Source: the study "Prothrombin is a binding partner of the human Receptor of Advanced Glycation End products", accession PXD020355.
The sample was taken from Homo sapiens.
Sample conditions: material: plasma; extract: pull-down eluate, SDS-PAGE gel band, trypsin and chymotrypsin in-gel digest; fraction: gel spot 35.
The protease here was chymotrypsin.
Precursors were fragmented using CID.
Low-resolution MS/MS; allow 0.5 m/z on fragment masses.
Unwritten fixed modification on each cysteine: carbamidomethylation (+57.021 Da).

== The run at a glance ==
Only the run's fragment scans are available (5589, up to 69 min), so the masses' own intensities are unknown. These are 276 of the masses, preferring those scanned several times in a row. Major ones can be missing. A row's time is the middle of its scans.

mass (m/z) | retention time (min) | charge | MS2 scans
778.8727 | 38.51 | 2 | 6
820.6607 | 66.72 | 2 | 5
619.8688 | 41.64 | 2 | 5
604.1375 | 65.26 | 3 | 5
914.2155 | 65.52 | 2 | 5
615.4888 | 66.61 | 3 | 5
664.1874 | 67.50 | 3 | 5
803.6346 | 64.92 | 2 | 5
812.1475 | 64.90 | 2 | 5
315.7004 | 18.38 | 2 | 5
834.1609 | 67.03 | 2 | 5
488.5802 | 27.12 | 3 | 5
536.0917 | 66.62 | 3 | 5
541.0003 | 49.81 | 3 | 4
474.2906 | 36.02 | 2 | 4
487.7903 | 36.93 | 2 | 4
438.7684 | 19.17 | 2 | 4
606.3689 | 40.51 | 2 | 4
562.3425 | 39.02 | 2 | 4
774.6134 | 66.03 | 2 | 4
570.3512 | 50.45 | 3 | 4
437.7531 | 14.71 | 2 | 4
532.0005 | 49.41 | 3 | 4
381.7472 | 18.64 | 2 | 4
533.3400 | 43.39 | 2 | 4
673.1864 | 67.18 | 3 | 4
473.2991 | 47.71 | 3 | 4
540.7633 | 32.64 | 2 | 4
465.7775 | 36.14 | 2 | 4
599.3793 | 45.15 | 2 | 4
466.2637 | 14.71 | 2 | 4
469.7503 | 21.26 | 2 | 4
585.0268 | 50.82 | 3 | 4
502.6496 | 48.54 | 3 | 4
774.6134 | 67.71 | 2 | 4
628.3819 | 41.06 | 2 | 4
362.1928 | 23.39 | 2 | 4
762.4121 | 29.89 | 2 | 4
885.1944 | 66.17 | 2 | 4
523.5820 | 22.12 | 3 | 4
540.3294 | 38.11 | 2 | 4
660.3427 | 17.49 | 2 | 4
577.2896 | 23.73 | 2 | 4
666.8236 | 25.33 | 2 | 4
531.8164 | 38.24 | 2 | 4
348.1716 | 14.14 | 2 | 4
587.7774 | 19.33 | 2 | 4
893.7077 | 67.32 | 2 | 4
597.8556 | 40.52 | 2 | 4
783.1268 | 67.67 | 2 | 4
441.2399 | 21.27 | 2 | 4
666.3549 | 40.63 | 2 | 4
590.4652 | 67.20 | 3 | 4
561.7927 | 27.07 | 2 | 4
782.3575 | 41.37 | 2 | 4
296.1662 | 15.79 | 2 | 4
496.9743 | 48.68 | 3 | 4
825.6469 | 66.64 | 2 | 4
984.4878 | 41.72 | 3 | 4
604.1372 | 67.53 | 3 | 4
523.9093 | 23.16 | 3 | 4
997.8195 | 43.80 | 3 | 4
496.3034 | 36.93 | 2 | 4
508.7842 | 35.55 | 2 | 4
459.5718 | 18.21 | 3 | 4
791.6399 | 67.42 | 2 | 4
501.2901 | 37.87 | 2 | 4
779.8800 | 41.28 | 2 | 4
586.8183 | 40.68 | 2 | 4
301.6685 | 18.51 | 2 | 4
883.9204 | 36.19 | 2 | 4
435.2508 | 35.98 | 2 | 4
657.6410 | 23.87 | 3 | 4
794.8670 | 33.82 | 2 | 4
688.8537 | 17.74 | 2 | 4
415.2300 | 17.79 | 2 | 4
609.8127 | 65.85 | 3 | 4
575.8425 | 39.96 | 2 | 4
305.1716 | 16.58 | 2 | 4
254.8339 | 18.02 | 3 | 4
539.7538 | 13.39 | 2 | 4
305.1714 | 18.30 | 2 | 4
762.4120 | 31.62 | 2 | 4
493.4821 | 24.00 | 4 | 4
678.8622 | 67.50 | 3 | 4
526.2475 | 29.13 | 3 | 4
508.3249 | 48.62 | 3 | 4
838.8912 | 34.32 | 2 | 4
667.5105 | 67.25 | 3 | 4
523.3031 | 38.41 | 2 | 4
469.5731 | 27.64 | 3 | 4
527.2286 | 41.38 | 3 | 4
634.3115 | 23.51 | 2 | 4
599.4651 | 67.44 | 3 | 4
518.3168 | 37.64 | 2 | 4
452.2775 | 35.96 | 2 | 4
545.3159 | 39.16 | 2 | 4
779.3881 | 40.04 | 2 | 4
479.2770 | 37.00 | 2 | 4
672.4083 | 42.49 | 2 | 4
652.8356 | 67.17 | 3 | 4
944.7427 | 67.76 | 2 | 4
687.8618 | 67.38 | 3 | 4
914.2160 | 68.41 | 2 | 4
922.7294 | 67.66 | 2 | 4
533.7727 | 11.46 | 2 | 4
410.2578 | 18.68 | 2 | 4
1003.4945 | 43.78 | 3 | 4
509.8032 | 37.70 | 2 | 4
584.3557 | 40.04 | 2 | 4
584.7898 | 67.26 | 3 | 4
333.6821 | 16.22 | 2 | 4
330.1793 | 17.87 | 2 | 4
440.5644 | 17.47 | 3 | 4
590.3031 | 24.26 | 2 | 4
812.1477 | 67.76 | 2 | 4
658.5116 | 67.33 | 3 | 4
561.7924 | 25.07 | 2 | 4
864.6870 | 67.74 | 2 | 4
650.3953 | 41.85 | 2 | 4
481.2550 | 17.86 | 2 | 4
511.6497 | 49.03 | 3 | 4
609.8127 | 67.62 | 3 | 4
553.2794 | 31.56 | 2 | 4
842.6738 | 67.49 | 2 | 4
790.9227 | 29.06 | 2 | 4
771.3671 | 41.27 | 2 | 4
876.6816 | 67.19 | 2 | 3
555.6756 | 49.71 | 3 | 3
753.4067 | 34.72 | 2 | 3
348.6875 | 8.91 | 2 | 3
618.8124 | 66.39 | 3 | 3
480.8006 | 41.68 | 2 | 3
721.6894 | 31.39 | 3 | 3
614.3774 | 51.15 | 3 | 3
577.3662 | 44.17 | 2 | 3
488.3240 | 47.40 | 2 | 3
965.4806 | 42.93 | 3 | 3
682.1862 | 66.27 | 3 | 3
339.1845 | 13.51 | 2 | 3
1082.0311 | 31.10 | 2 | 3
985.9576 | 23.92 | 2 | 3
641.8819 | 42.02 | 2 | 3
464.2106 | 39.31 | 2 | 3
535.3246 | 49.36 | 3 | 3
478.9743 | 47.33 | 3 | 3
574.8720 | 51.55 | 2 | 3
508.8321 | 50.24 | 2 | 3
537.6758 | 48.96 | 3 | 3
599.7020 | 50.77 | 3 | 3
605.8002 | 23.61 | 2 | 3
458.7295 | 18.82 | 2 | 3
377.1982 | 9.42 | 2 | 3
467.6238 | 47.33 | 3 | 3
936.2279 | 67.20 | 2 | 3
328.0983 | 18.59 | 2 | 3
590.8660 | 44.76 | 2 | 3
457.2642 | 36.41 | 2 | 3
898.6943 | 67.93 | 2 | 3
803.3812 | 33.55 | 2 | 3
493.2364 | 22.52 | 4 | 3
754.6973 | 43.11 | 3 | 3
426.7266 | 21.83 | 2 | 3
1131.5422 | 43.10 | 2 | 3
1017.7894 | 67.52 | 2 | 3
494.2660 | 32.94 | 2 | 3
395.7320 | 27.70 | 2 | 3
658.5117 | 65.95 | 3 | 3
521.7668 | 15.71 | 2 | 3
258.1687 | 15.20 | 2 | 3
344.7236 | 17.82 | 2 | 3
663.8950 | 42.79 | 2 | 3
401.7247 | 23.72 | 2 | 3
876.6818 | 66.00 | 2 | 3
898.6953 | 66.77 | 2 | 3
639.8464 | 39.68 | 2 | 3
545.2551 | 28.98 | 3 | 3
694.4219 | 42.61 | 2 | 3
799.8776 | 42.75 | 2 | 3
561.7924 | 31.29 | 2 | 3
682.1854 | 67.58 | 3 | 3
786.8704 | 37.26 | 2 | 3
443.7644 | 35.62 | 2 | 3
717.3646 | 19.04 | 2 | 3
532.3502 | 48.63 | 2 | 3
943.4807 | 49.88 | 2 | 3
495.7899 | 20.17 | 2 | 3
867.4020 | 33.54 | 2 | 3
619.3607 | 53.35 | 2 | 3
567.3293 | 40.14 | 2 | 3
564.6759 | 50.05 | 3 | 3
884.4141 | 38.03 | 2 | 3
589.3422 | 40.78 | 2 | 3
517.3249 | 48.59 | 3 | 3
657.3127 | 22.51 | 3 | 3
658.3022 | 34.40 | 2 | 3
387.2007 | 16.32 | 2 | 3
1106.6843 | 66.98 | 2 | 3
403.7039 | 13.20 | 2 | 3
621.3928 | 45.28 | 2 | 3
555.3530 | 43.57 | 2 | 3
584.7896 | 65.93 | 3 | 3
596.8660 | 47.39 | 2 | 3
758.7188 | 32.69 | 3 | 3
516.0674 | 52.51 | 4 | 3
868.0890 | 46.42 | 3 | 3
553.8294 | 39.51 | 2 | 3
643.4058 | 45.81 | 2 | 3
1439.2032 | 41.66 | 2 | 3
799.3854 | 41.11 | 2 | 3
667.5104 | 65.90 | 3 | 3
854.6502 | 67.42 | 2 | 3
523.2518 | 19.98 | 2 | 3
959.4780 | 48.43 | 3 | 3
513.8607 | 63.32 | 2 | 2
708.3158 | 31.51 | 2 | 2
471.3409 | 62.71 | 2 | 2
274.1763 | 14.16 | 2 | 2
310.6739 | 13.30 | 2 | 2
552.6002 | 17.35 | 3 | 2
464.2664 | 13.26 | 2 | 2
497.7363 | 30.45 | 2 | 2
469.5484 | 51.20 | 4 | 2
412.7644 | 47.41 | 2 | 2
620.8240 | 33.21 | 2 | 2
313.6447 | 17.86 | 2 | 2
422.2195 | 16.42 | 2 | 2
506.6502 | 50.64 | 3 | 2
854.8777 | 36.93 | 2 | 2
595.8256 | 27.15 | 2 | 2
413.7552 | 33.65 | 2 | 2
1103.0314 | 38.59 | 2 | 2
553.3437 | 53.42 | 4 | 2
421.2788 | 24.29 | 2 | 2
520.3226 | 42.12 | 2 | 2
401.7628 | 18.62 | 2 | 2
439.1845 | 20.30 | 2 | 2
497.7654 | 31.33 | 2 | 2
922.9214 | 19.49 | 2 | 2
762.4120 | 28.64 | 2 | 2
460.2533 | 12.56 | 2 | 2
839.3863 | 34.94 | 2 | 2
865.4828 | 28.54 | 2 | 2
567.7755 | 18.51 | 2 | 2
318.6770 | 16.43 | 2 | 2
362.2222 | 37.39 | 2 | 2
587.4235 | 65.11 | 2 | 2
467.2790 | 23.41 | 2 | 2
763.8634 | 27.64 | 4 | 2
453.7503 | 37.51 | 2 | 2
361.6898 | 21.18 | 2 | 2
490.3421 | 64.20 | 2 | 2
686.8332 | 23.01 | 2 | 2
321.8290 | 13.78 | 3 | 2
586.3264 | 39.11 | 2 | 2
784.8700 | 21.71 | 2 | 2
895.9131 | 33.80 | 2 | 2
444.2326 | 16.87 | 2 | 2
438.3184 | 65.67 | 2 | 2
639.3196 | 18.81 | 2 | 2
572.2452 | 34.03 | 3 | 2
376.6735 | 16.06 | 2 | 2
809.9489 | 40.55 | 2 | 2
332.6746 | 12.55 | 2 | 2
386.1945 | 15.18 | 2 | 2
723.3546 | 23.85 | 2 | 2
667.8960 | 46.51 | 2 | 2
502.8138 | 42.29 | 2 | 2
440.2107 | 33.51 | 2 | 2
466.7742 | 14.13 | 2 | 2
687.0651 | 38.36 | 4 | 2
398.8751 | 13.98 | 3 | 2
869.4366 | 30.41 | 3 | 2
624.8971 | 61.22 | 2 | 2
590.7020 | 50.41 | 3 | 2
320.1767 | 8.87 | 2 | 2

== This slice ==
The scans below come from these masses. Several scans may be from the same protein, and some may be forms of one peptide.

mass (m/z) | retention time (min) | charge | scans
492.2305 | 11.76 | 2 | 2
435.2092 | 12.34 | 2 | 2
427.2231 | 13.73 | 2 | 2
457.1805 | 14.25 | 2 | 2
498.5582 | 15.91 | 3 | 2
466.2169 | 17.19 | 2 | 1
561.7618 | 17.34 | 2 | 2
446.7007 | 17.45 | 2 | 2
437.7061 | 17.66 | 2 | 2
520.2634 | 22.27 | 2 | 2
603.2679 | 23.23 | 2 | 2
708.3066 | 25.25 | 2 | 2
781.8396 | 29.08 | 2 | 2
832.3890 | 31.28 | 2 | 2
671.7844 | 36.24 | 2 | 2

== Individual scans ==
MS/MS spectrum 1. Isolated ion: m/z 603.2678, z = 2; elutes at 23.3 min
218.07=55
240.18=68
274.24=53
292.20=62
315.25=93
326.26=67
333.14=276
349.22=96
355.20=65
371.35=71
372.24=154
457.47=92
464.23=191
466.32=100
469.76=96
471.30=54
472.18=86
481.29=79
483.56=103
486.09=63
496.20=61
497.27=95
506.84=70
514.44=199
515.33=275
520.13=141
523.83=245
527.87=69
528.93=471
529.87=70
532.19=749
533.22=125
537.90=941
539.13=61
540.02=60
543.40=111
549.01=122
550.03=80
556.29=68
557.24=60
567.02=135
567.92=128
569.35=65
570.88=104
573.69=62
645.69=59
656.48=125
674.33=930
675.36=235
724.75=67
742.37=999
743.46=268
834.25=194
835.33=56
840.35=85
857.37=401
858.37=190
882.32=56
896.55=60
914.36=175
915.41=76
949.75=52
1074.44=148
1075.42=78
Ranking:
* KQDCPIDGCL, probability 0.99
Source protein: Thrombospondin-1 (THBS1, P07996)
Interpreted peaks:
292.20,y2
349.22,y3
464.23,y4
674.33,y6
834.25,y7
372.24,b3
532.19,b4
315.25,b5++
742.37,b6
857.37,b7
914.36,b8
1074.44,b9
537.90,b9++
240.18,b2-NH3
355.20,b3-NH3
515.33,b4-NH3
840.35,b7-NH3
533.22,b4 13C
675.36,y6 13C
743.46,b6 13C
835.33,y7 13C
858.37,b7 13C
915.41,b8 13C
1075.42,b9 13C

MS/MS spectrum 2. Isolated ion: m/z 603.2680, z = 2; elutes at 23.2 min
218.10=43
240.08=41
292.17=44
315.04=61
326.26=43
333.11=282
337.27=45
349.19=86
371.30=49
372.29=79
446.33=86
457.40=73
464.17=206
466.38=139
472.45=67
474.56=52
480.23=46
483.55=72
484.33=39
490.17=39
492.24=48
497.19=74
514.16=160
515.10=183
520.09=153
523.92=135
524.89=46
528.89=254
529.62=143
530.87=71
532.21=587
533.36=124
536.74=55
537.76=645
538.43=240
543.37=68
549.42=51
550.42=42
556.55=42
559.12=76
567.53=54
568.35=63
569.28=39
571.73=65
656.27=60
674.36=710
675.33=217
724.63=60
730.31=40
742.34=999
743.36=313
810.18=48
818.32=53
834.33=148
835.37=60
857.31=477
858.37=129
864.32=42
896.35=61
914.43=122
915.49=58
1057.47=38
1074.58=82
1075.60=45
Same precursor as scan 1 and at about the same time. Shared peaks include that scan's b8, b9, b9++, y2, y3, y4, y6 and y7.
Ranking:
* KQDCPIDGCL, probability 0.99
Source protein: Thrombospondin-1 (THBS1, P07996)
Interpreted peaks:
292.17,y2
349.19,y3
464.17,y4
674.36,y6
834.33,y7
372.29,b3
532.21,b4
742.34,b6
857.31,b7
914.43,b8
1074.58,b9
537.76,b9++
656.27,y6-H2O
240.08,b2-NH3
514.16,b4-H2O
515.10,b4-NH3
896.35,b8-H2O
1057.47,b9-NH3
533.36,b4 13C
675.33,y6 13C
743.36,b6 13C
835.37,y7 13C
858.37,b7 13C
915.49,b8 13C
1075.60,b9 13C

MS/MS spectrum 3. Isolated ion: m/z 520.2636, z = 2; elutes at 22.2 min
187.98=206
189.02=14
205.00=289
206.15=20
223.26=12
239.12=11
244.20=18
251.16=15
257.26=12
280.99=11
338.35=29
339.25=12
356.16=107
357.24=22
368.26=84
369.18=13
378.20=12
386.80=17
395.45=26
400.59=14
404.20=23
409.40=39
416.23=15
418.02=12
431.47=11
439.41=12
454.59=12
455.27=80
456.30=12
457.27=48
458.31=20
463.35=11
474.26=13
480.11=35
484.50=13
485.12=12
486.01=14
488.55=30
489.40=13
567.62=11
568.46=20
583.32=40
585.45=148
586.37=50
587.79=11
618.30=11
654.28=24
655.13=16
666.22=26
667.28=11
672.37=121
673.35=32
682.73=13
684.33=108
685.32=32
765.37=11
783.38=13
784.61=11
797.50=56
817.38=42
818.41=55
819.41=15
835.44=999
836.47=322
Ranking:
* KQVTQSYW, probability 0.99
Source protein: Thrombospondin-1 (THBS1, P07996)
Interpreted peaks:
205.00,y1
368.26,y2
455.27,y3
583.32,y4
684.33,y5
356.16,b3
457.27,b4
585.45,b5
672.37,b6
835.44,b7
666.22,y5-H2O
338.35,b3-H2O
654.28,b6-H2O
817.38,b7-H2O
818.41,b7-NH3
357.24,b3 13C
369.18,y2 13C
456.30,y3 13C
458.31,b4 13C
586.37,b5 13C
673.35,b6 13C
685.32,y5 13C
819.41,b7-NH3 13C
836.47,b7 13C

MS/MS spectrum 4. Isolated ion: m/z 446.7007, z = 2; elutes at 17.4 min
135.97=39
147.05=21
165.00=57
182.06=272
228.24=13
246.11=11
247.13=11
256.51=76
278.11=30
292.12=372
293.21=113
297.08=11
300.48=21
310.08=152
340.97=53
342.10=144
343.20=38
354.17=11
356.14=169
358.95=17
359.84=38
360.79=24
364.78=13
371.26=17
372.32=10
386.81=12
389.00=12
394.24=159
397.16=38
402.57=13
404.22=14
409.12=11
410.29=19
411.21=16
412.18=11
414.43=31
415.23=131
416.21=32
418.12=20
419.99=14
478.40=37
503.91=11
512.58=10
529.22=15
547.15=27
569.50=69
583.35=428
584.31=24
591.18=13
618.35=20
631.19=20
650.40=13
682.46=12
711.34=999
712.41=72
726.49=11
Ranking:
* HYNPAQY, probability 0.95
Source protein: Thrombospondin-1 (THBS1, P07996)
Interpreted peaks:
182.06,y1
310.08,y2
478.40,y4
415.23,b3
583.35,b5
711.34,b6
356.14,b6++
397.16,b3-H2O
292.12,y2-H2O or b5++
135.97,imm Y
416.21,b3 13C
584.31,b5 13C
712.41,b6 13C

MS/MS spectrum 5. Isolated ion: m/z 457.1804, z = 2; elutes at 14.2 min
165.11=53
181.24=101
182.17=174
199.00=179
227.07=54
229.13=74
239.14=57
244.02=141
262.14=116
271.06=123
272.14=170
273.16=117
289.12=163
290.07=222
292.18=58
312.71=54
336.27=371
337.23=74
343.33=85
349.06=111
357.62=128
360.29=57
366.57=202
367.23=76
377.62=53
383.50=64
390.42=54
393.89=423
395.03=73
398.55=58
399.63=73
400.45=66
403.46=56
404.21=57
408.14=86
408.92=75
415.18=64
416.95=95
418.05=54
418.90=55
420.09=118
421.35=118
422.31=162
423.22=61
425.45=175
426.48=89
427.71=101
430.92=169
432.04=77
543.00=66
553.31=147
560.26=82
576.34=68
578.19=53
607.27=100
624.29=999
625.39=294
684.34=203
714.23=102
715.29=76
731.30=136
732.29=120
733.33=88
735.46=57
Ranking:
* CECKPGY, probability 0.99
Source protein: Thrombospondin-1 (THBS1, P07996)
Interpreted peaks:
182.17,y1
239.14,y2
336.27,y3
624.29,y5
312.71,y5++
290.07,b2
578.19,b4
607.27,y5-NH3
272.14,b2-H2O
560.26,b4-H2O
714.23,b6-H2O
262.14,a2
625.39,y5 13C

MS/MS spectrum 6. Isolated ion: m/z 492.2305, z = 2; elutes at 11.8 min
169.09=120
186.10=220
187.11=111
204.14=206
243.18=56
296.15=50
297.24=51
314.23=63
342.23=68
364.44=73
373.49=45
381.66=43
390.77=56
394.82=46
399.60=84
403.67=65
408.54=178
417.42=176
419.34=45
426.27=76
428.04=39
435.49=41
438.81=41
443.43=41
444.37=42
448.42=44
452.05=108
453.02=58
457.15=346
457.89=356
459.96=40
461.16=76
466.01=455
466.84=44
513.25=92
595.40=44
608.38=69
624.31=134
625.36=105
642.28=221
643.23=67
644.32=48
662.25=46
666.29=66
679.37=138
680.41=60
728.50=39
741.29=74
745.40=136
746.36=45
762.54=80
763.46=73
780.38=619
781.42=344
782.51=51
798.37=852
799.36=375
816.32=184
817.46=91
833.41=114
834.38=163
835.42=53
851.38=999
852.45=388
Ranking:
* GQGVEHATAN, probability 0.99
Source protein: Thrombospondin-1 (THBS1, P07996)
Interpreted peaks:
204.14,y2
513.25,y5
642.28,y6
741.29,y7
798.37,y8
399.60,y8++
186.10,b2
243.18,b3
342.23,b4
608.38,b6
679.37,b7
780.38,b8
851.38,b9
624.31,y6-H2O
169.09,b2-NH3
662.25,b7-NH3
833.41,b9-H2O
834.38,b9-NH3
314.23,a4
643.23,y6 13C
680.41,b7 13C
781.42,b8 13C
799.36,y8 13C
835.42,b9-NH3 13C
852.45,b9 13C

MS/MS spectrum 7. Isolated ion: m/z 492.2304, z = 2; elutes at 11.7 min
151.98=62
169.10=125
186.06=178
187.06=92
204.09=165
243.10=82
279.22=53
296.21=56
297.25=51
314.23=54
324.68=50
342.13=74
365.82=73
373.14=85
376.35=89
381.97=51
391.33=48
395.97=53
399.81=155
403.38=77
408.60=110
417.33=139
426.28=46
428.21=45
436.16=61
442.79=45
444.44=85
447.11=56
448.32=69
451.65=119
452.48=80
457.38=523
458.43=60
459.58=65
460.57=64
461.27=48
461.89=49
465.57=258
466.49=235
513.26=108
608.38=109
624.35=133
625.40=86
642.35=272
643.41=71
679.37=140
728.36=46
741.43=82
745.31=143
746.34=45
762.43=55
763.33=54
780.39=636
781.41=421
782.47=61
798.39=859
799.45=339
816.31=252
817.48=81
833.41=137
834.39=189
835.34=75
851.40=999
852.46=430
Same precursor as scan 6 and at about the same time. Shared peaks include scan 6's b8, b9, y2, y5, y6, y7, y8 and y8++.
Ranking:
* GQGVEHATAN, probability 0.99
Source protein: Thrombospondin-1 (THBS1, P07996)
Interpreted peaks:
204.09,y2
376.35,y4
513.26,y5
642.35,y6
741.43,y7
798.39,y8
399.81,y8++
186.06,b2
243.10,b3
342.13,b4
608.38,b6
679.37,b7
780.39,b8
851.40,b9
169.10,b2-NH3
762.43,b8-H2O
833.41,b9-H2O
834.39,b9-NH3
314.23,a4
643.41,y6 13C
799.45,y8 13C
835.34,b9-NH3 13C
852.46,b9 13C

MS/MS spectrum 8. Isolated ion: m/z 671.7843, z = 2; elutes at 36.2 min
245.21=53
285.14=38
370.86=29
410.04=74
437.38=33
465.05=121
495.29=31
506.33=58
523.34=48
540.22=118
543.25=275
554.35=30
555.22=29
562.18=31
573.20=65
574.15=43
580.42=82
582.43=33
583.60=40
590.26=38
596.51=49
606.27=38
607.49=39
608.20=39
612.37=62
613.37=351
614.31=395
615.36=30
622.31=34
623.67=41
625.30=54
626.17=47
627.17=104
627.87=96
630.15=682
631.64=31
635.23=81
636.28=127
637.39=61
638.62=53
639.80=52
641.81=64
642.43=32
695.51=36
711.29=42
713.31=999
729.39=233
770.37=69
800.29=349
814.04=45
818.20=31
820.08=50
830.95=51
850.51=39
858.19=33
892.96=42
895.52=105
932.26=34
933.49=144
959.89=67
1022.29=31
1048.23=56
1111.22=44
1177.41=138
Ranking:
* CDPGLAVGYDEF, probability 0.99
Source protein: Thrombospondin-1 (THBS1, P07996)
Interpreted peaks:
410.04,y3
573.20,y4
630.15,y5
729.39,y6
800.29,y7
543.25,b5
614.31,b6
713.31,b7
770.37,b8
933.49,b9
1177.41,b11
711.29,y6-H2O
895.52,y8-H2O
615.36,b6 13C

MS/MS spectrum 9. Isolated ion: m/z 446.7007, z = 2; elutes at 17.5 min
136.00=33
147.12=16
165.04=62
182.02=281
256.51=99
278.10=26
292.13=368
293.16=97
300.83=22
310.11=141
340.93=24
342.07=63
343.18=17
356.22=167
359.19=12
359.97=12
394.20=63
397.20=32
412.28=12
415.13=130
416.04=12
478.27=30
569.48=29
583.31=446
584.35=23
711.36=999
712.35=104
Same precursor as scan 4 and at about the same time. Recurring here: scan 4's b3, b5, b6, b6++, y1, y2 and y4.
Ranking:
* HYNPAQY, probability 0.99
Source protein: Thrombospondin-1 (THBS1, P07996)
Interpreted peaks:
182.02,y1
310.11,y2
478.27,y4
415.13,b3
256.51,b4++
583.31,b5
711.36,b6
356.22,b6++
165.04,y1-NH3
397.20,b3-H2O
292.13,y2-H2O or b5++
136.00,imm Y
416.04,b3 13C
584.35,b5 13C
712.35,b6 13C

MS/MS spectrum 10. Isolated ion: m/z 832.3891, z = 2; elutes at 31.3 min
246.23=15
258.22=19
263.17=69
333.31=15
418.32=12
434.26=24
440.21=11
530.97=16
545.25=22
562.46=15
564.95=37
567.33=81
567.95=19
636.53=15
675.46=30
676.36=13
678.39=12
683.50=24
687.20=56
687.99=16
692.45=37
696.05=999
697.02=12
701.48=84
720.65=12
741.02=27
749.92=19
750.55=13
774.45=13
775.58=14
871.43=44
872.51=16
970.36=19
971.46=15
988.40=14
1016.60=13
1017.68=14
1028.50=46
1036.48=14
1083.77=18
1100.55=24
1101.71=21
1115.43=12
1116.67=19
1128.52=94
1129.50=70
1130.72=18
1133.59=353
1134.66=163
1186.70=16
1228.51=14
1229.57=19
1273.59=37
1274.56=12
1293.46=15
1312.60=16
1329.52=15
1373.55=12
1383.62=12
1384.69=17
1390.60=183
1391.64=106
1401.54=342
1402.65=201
Ranking:
* CLPCPPRFTGSQPF, probability 0.99
Source protein: Thrombospondin-1 (THBS1, P07996)
Interpreted peaks:
263.17,y2
1133.59,y10
567.33,y10++
1390.60,y12
696.05,y12++
1028.50,b8
1129.50,b9
1273.59,b11
1401.54,b12
701.48,b12++
1134.66,y10 13C
1274.56,b11 13C
1391.64,y12 13C
1402.65,b12 13C

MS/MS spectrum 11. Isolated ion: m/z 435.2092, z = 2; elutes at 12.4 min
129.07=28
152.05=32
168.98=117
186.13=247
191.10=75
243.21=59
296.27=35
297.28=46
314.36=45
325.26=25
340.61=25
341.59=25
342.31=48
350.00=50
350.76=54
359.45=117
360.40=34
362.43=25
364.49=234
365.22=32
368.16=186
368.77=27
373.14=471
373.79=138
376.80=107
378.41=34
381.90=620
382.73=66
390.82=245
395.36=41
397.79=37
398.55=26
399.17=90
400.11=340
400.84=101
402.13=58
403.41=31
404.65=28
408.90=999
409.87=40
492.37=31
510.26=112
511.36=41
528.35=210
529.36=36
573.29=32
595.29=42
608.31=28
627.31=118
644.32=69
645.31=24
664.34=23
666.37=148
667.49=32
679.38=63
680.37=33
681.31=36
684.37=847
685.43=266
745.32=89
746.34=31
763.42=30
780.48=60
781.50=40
Relative to scan 7, this peptide measures about 114.04 Da lighter. Recurring here: that scan's b2, b3, b4, b6, b7 and b8. Shifted by that mass: scan 7's y5 to 399.17 (y4 here), y6 to 528.35 (y5 here), y7 to 627.31 (y6 here), y8 to 684.37 (y7 here).
Ranking:
* GQGVEHATA, probability 0.99
Source protein: Thrombospondin-1 (THBS1, P07996)
Interpreted peaks:
191.10,y2
399.17,y4
528.35,y5
627.31,y6
684.37,y7
186.13,b2
243.21,b3
342.31,b4
608.31,b6
679.38,b7
780.48,b8
390.82,b8++
510.26,y5-H2O
666.37,y7-H2O
168.98,b2-NH3
325.26,b4-NH3
763.42,b8-NH3
381.90,b8-H2O++
511.36,y5-H2O 13C
529.36,y5 13C
667.49,y7-H2O 13C
680.37,b7 13C
685.43,y7 13C

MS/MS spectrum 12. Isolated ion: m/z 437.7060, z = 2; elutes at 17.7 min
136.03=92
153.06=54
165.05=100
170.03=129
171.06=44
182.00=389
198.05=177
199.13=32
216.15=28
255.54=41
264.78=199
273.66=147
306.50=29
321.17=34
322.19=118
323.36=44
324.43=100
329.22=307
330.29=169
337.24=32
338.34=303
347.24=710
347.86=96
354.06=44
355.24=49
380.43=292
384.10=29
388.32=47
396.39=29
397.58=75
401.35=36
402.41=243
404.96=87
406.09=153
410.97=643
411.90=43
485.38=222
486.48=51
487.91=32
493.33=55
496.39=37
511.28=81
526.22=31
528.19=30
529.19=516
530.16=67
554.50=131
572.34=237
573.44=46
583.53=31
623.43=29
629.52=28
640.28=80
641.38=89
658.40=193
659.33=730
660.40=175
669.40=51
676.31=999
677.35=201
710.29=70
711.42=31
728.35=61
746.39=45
Ranking:
* QSSSRFY, probability 0.99
Source protein: Thrombospondin-1 (THBS1, P07996) (or a close relative)
Interpreted peaks:
182.00,y1
329.22,y2
485.38,y3
572.34,y4
659.33,y5
746.39,y6
216.15,b2
273.66,b5++
347.24,b6++
641.38,y5-H2O
728.35,y6-H2O
198.05,b2-H2O
676.31,b6-NH3
136.03,imm Y
486.48,y3 13C
573.44,y4 13C
660.40,y5 13C
677.35,b6-NH3 13C

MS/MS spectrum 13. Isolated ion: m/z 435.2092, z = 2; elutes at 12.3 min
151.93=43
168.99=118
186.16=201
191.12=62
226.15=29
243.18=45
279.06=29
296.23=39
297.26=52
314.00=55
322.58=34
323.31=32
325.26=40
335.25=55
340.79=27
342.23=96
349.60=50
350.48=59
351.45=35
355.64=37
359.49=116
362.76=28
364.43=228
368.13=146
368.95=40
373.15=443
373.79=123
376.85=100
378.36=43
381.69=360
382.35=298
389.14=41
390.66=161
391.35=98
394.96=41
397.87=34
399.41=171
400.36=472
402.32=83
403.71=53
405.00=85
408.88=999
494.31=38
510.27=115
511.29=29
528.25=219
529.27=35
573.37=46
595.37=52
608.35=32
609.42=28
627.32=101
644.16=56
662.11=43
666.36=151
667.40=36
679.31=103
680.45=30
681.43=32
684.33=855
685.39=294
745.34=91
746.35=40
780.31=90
The same precursor as scan 11 and at about the same time. Shared peaks include scan 11's b6, b7, b8, b8++, y2, y5, y6 and y7.
Ranking:
* GQGVEHATA, probability 0.99
Source protein: Thrombospondin-1 (THBS1, P07996)
Interpreted peaks:
191.12,y2
528.25,y5
627.32,y6
684.33,y7
186.16,b2
243.18,b3
342.23,b4
608.35,b6
679.31,b7
780.31,b8
390.66,b8++
510.27,y5-H2O
666.36,y7-H2O
168.99,b2-NH3
226.15,b3-NH3
511.29,y5-H2O 13C
529.27,y5 13C
667.40,y7-H2O 13C
680.45,b7 13C
685.39,y7 13C

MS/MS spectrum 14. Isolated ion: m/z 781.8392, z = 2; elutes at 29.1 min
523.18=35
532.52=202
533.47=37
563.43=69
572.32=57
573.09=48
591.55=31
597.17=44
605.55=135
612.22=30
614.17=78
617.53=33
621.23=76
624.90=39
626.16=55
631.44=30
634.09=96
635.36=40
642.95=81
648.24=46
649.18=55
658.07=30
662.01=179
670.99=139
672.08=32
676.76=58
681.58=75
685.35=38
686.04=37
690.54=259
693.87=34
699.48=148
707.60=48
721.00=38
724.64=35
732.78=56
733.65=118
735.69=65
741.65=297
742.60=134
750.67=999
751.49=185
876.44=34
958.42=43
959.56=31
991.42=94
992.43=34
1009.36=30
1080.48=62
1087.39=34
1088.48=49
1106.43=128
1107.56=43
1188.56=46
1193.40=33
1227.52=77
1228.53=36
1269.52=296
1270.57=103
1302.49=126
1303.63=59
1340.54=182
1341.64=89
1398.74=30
Ranking:
* FINTERDDDYAGF, probability 0.99
Source protein: Thrombospondin-1 (THBS1, P07996)
Interpreted peaks:
572.32,y5
958.42,y8
1087.39,y9
1188.56,y10
1302.49,y11
876.44,b7
991.42,b8
1106.43,b9
1269.52,b10
1340.54,b11
670.99,b11++
642.95,y11-H2O++
1088.48,b9-H2O
699.48,b12++ or y12-H2O++
959.56,y8 13C
992.43,b8 13C
1107.56,b9 13C
1270.57,b10 13C
1303.63,y11 13C
1341.64,b11 13C

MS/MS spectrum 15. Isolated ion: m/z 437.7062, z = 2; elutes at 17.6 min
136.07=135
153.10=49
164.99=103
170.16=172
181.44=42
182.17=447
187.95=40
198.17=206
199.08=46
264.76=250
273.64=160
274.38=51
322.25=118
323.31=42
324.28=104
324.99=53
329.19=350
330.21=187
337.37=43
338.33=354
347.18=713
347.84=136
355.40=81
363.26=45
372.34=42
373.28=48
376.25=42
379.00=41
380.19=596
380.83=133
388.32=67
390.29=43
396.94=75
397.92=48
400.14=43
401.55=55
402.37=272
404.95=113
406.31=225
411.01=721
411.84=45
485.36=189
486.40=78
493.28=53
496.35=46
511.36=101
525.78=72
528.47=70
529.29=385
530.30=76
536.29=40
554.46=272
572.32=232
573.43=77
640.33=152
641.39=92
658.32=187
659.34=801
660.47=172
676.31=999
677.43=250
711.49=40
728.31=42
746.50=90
Same precursor as scan 12 and at about the same time. Shared peaks include scan 12's b5++, b6++, y1, y2, y3, y4, y5 and y6.
Ranking:
* QSSSRFY, probability 0.99
Source protein: Thrombospondin-1 (THBS1, P07996) (or a close relative)
Interpreted peaks:
182.17,y1
329.19,y2
485.36,y3
572.32,y4
659.34,y5
746.50,y6
390.29,b4
273.64,b5++
347.18,b6++
728.31,y6-H2O
198.17,b2-H2O
529.29,b5-NH3
676.31,b6-NH3
136.07,imm Y
486.40,y3 13C
530.30,b5-NH3 13C
573.43,y4 13C
660.47,y5 13C
677.43,b6-NH3 13C

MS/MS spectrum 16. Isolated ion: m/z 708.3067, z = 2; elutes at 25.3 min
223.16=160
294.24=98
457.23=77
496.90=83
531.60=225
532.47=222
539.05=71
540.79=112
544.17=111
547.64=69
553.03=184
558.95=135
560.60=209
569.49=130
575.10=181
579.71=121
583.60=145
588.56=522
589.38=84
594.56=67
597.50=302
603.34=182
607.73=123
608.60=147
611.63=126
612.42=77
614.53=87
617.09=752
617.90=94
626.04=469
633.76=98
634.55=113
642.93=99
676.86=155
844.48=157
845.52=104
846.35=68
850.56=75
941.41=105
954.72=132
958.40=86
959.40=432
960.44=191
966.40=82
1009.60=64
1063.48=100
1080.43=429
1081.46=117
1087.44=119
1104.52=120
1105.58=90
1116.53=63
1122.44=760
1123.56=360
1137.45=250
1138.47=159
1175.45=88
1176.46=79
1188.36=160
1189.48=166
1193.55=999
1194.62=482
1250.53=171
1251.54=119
Compared with scan 14, this peptide measures about 147.07 Da lighter. The peaks in common include scan 14's y8, y9 and y10. Shifted by that mass, divided by the ion's charge: that scan's b8 to 844.48 (b7 here), b9 to 959.40 (b8 here), b10 to 1122.44 (b9 here), b11 to 1193.55 (b10 here), b11++ to 597.50 (b10++ here).
Ranking:
* INTERDDDYAGF, probability 0.99
Source protein: Thrombospondin-1 (THBS1, P07996)
Interpreted peaks:
223.16,y2
294.24,y3
457.23,y4
958.40,y8
1087.44,y9
544.17,y9++
1188.36,y10
594.56,y10++
844.48,b7
959.40,b8
1122.44,b9
1193.55,b10
597.50,b10++
1250.53,b11
626.04,b11++
1104.52,b9-H2O
1175.45,b10-H2O
941.41,b8-H2O or y8-NH3
845.52,b7 13C
960.44,b8 13C
1105.58,b9-H2O 13C
1123.56,b9 13C
1194.62,b10 13C
1251.54,b11 13C

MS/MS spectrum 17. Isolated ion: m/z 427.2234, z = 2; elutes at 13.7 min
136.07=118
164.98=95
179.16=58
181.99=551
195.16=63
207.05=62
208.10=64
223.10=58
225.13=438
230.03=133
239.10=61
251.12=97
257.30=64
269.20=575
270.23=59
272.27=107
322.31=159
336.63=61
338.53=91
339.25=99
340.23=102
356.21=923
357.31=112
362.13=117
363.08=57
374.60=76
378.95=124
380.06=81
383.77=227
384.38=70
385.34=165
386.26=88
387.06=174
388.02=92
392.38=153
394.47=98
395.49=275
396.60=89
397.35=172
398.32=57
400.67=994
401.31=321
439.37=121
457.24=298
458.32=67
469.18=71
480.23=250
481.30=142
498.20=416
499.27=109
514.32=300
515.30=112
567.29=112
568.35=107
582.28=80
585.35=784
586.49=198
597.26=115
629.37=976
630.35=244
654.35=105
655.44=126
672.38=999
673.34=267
Relative to scan 3, this peptide measures about 186.08 Da lighter. Recurring here: scan 3's b3, b4, b5 and b6. Shifted by that mass: scan 3's y2 to 181.99 (y1 here), y3 to 269.20 (y2 here), y5 to 498.20 (y4 here).
Ranking:
* KQVTQSY, probability 0.99
Source protein: Thrombospondin-1 (THBS1, P07996)
Interpreted peaks:
181.99,y1
269.20,y2
498.20,y4
597.26,y5
257.30,b2
356.21,b3
457.24,b4
585.35,b5
672.38,b6
251.12,y2-H2O
480.23,y4-H2O
239.10,b2-H2O
339.25,b3-NH3
567.29,b5-H2O
654.35,b6-H2O
136.07,imm Y
357.31,b3 13C
458.32,b4 13C
499.27,y4 13C
586.49,b5 13C
673.34,b6 13C

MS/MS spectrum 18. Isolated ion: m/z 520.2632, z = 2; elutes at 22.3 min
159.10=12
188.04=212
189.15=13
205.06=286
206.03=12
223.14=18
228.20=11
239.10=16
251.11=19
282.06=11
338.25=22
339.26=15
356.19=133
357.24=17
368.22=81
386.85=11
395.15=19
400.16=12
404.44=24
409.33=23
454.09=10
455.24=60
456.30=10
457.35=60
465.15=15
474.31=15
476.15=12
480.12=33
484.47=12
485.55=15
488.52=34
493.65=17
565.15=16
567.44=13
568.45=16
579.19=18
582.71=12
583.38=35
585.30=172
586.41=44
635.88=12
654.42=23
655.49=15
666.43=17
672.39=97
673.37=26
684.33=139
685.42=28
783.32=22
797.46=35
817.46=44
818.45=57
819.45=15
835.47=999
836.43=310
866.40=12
Same precursor as scan 3 and at about the same time. The peaks in common include scan 3's b5, b6, b7, y1, y2, y3, y4 and y5.
Ranking:
* KQVTQSYW, probability 0.99
Source protein: Thrombospondin-1 (THBS1, P07996)
Interpreted peaks:
205.06,y1
368.22,y2
455.24,y3
583.38,y4
684.33,y5
783.32,y6
356.19,b3
457.35,b4
585.30,b5
672.39,b6
835.47,b7
188.04,y1-NH3
338.25,b3-H2O
654.42,b6-H2O
817.46,b7-H2O
818.45,b7-NH3
357.24,b3 13C
456.30,y3 13C
586.41,b5 13C
673.37,b6 13C
685.42,y5 13C
819.45,b7-NH3 13C
836.43,b7 13C

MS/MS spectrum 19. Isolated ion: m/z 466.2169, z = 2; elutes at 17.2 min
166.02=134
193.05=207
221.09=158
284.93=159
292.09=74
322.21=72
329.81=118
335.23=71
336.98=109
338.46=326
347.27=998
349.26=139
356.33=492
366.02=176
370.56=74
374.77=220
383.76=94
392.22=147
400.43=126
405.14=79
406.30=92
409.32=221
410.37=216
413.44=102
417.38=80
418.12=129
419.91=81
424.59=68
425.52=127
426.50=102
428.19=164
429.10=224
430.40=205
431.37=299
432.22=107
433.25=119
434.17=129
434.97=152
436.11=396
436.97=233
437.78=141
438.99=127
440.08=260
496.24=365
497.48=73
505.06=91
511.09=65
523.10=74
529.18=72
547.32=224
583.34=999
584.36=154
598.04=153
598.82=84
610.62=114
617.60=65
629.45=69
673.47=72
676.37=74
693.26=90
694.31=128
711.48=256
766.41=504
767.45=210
Ranking:
* GYQSSSRF, probability 0.99
Source protein: Thrombospondin-1 (THBS1, P07996) (or a close relative)
Interpreted peaks:
166.02,y1
322.21,y2
409.32,y3
496.24,y4
583.34,y5
711.48,y6
356.33,y6++
221.09,b2
349.26,b3
436.11,b4
523.10,b5
766.41,b7
392.22,y3-NH3
193.05,a2
584.36,y5 13C
767.45,b7 13C

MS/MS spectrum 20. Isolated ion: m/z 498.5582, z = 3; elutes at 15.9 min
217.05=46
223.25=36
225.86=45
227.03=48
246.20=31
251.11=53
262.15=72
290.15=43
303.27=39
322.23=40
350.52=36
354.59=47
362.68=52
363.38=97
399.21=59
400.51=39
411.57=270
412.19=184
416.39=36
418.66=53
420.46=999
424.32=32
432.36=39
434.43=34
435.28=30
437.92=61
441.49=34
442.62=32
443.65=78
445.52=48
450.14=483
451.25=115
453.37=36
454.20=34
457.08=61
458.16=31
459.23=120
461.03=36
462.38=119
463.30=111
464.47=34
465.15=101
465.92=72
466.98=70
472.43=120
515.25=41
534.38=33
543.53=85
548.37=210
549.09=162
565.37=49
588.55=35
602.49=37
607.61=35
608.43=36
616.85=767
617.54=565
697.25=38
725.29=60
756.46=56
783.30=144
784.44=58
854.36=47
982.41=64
Ranking:
* TCHIQECDKRF, probability 0.99
Source protein: Thrombospondin-1 (THBS1, P07996)
Interpreted peaks:
322.23,y2
450.14,y3
565.37,y4
725.29,y5
363.38,y5++
854.36,y6
982.41,y7
548.37,y8++
616.85,y9++
411.57,y9+++
262.15,b2
399.21,b3
465.15,b7++ or y10+++
451.25,y3 13C

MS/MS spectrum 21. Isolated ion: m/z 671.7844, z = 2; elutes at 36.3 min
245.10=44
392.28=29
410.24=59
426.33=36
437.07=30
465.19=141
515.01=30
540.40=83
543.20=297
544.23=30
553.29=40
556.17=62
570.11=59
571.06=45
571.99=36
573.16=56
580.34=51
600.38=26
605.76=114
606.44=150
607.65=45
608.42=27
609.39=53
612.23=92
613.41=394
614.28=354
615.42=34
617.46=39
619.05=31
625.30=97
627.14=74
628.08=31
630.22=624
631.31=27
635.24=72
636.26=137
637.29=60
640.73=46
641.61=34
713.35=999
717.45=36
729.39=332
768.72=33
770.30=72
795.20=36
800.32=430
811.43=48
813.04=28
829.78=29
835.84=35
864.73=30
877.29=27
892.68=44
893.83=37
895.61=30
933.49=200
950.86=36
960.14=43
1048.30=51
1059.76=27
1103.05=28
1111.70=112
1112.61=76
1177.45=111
The same precursor as scan 8 and at about the same time. The peaks in common include that scan's b8, b9, b11, y3, y4, y5, y6 and y7.
Ranking:
* CDPGLAVGYDEF, probability 0.99
Source protein: Thrombospondin-1 (THBS1, P07996)
Interpreted peaks:
410.24,y3
573.16,y4
630.22,y5
729.39,y6
800.32,y7
543.20,b5
713.35,b7
770.30,b8
933.49,b9
1177.45,b11
612.23,y5-H2O
544.23,b5 13C
631.31,y5 13C

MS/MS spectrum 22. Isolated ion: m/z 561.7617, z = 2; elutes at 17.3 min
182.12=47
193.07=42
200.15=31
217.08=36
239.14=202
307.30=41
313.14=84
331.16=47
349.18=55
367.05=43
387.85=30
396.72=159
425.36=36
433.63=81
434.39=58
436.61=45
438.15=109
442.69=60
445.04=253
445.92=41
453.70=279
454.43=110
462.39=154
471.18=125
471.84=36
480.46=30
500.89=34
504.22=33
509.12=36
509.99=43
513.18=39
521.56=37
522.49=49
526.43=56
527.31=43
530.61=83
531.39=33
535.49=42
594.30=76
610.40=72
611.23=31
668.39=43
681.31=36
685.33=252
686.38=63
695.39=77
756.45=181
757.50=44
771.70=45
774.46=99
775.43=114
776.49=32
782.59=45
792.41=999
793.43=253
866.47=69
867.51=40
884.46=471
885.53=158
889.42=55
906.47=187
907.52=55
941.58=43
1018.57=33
Ranking:
* DTNPTRAQGY, probability 0.99
Source protein: Thrombospondin-1 (THBS1, P07996)
Interpreted peaks:
182.12,y1
239.14,y2
367.05,y3
438.15,y4
594.30,y5
695.39,y6
792.41,y7
396.72,y7++
906.47,y8
453.70,y8++
217.08,b2
331.16,b3
685.33,b6
756.45,b7
884.46,b8
941.58,b9
471.18,b9++
349.18,y3-H2O
774.46,y7-H2O
775.43,y7-NH3
889.42,y8-NH3
313.14,b3-H2O
668.39,b6-NH3
866.47,b8-H2O
686.38,b6 13C
757.50,b7 13C
776.49,y7-NH3 13C
793.43,y7 13C
885.53,b8 13C
907.52,y8 13C

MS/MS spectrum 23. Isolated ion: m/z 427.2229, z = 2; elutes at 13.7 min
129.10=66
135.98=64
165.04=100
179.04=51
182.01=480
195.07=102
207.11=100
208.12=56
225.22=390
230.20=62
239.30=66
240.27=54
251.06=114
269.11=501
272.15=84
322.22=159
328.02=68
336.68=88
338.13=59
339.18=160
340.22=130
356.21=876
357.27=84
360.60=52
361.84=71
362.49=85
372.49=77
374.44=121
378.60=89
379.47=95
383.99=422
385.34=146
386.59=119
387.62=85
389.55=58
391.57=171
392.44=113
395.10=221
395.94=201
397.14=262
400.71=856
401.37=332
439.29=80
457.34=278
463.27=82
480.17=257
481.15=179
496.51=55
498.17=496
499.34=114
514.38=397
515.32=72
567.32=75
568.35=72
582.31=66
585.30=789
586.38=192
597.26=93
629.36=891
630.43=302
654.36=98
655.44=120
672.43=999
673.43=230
The same precursor as scan 17 and at about the same time. The peaks in common include scan 17's b3, b4, b5, b6, y1, y2, y4 and y5.
Ranking:
* KQVTQSY, probability 0.99
Source protein: Thrombospondin-1 (THBS1, P07996)
Interpreted peaks:
182.01,y1
269.11,y2
397.14,y3
498.17,y4
597.26,y5
356.21,b3
457.34,b4
585.30,b5
672.43,b6
251.06,y2-H2O
480.17,y4-H2O
338.13,b3-H2O
339.18,b3-NH3
439.29,b4-H2O
567.32,b5-H2O
654.36,b6-H2O
135.98,imm Y
357.27,b3 13C
499.34,y4 13C
586.38,b5 13C
673.43,b6 13C

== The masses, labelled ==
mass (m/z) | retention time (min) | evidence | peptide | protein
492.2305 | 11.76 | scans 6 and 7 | GQGVEHATAN | THBS1
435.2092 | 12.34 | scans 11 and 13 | GQGVEHATA | THBS1
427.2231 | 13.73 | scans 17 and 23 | KQVTQSY | THBS1
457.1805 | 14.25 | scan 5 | CECKPGY | THBS1
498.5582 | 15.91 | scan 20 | TCHIQECDKRF | THBS1
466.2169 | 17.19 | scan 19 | GYQSSSRF | THBS1 (or a close relative)
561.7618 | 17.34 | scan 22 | DTNPTRAQGY | THBS1
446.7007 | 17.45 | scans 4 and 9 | HYNPAQY | THBS1
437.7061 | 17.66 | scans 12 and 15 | QSSSRFY | THBS1 (or a close relative)
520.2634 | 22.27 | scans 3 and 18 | KQVTQSYW | THBS1
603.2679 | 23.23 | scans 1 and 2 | KQDCPIDGCL | THBS1
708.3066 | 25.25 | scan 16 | INTERDDDYAGF | THBS1
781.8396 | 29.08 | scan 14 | FINTERDDDYAGF | THBS1
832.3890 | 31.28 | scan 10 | CLPCPPRFTGSQPF | THBS1
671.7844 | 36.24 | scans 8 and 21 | CDPGLAVGYDEF | THBS1

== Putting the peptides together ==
- Scans 1, 2, 3, 4, 5, 6, 7, 8, 9, 10, 11, 12, 13, 14, 15, 16, 17, 18, 19, 20, 21, 22 and 23: 15 peptides of Thrombospondin-1 (THBS1, P07996). These scans cover residues 422-432, 543-552, 617-640, 676-682, 757-763, 992-1003, 1013-1025, 1028-1036 and 1041-1058 of its 1170 residues. 2 of the peptides could also come from a close relative.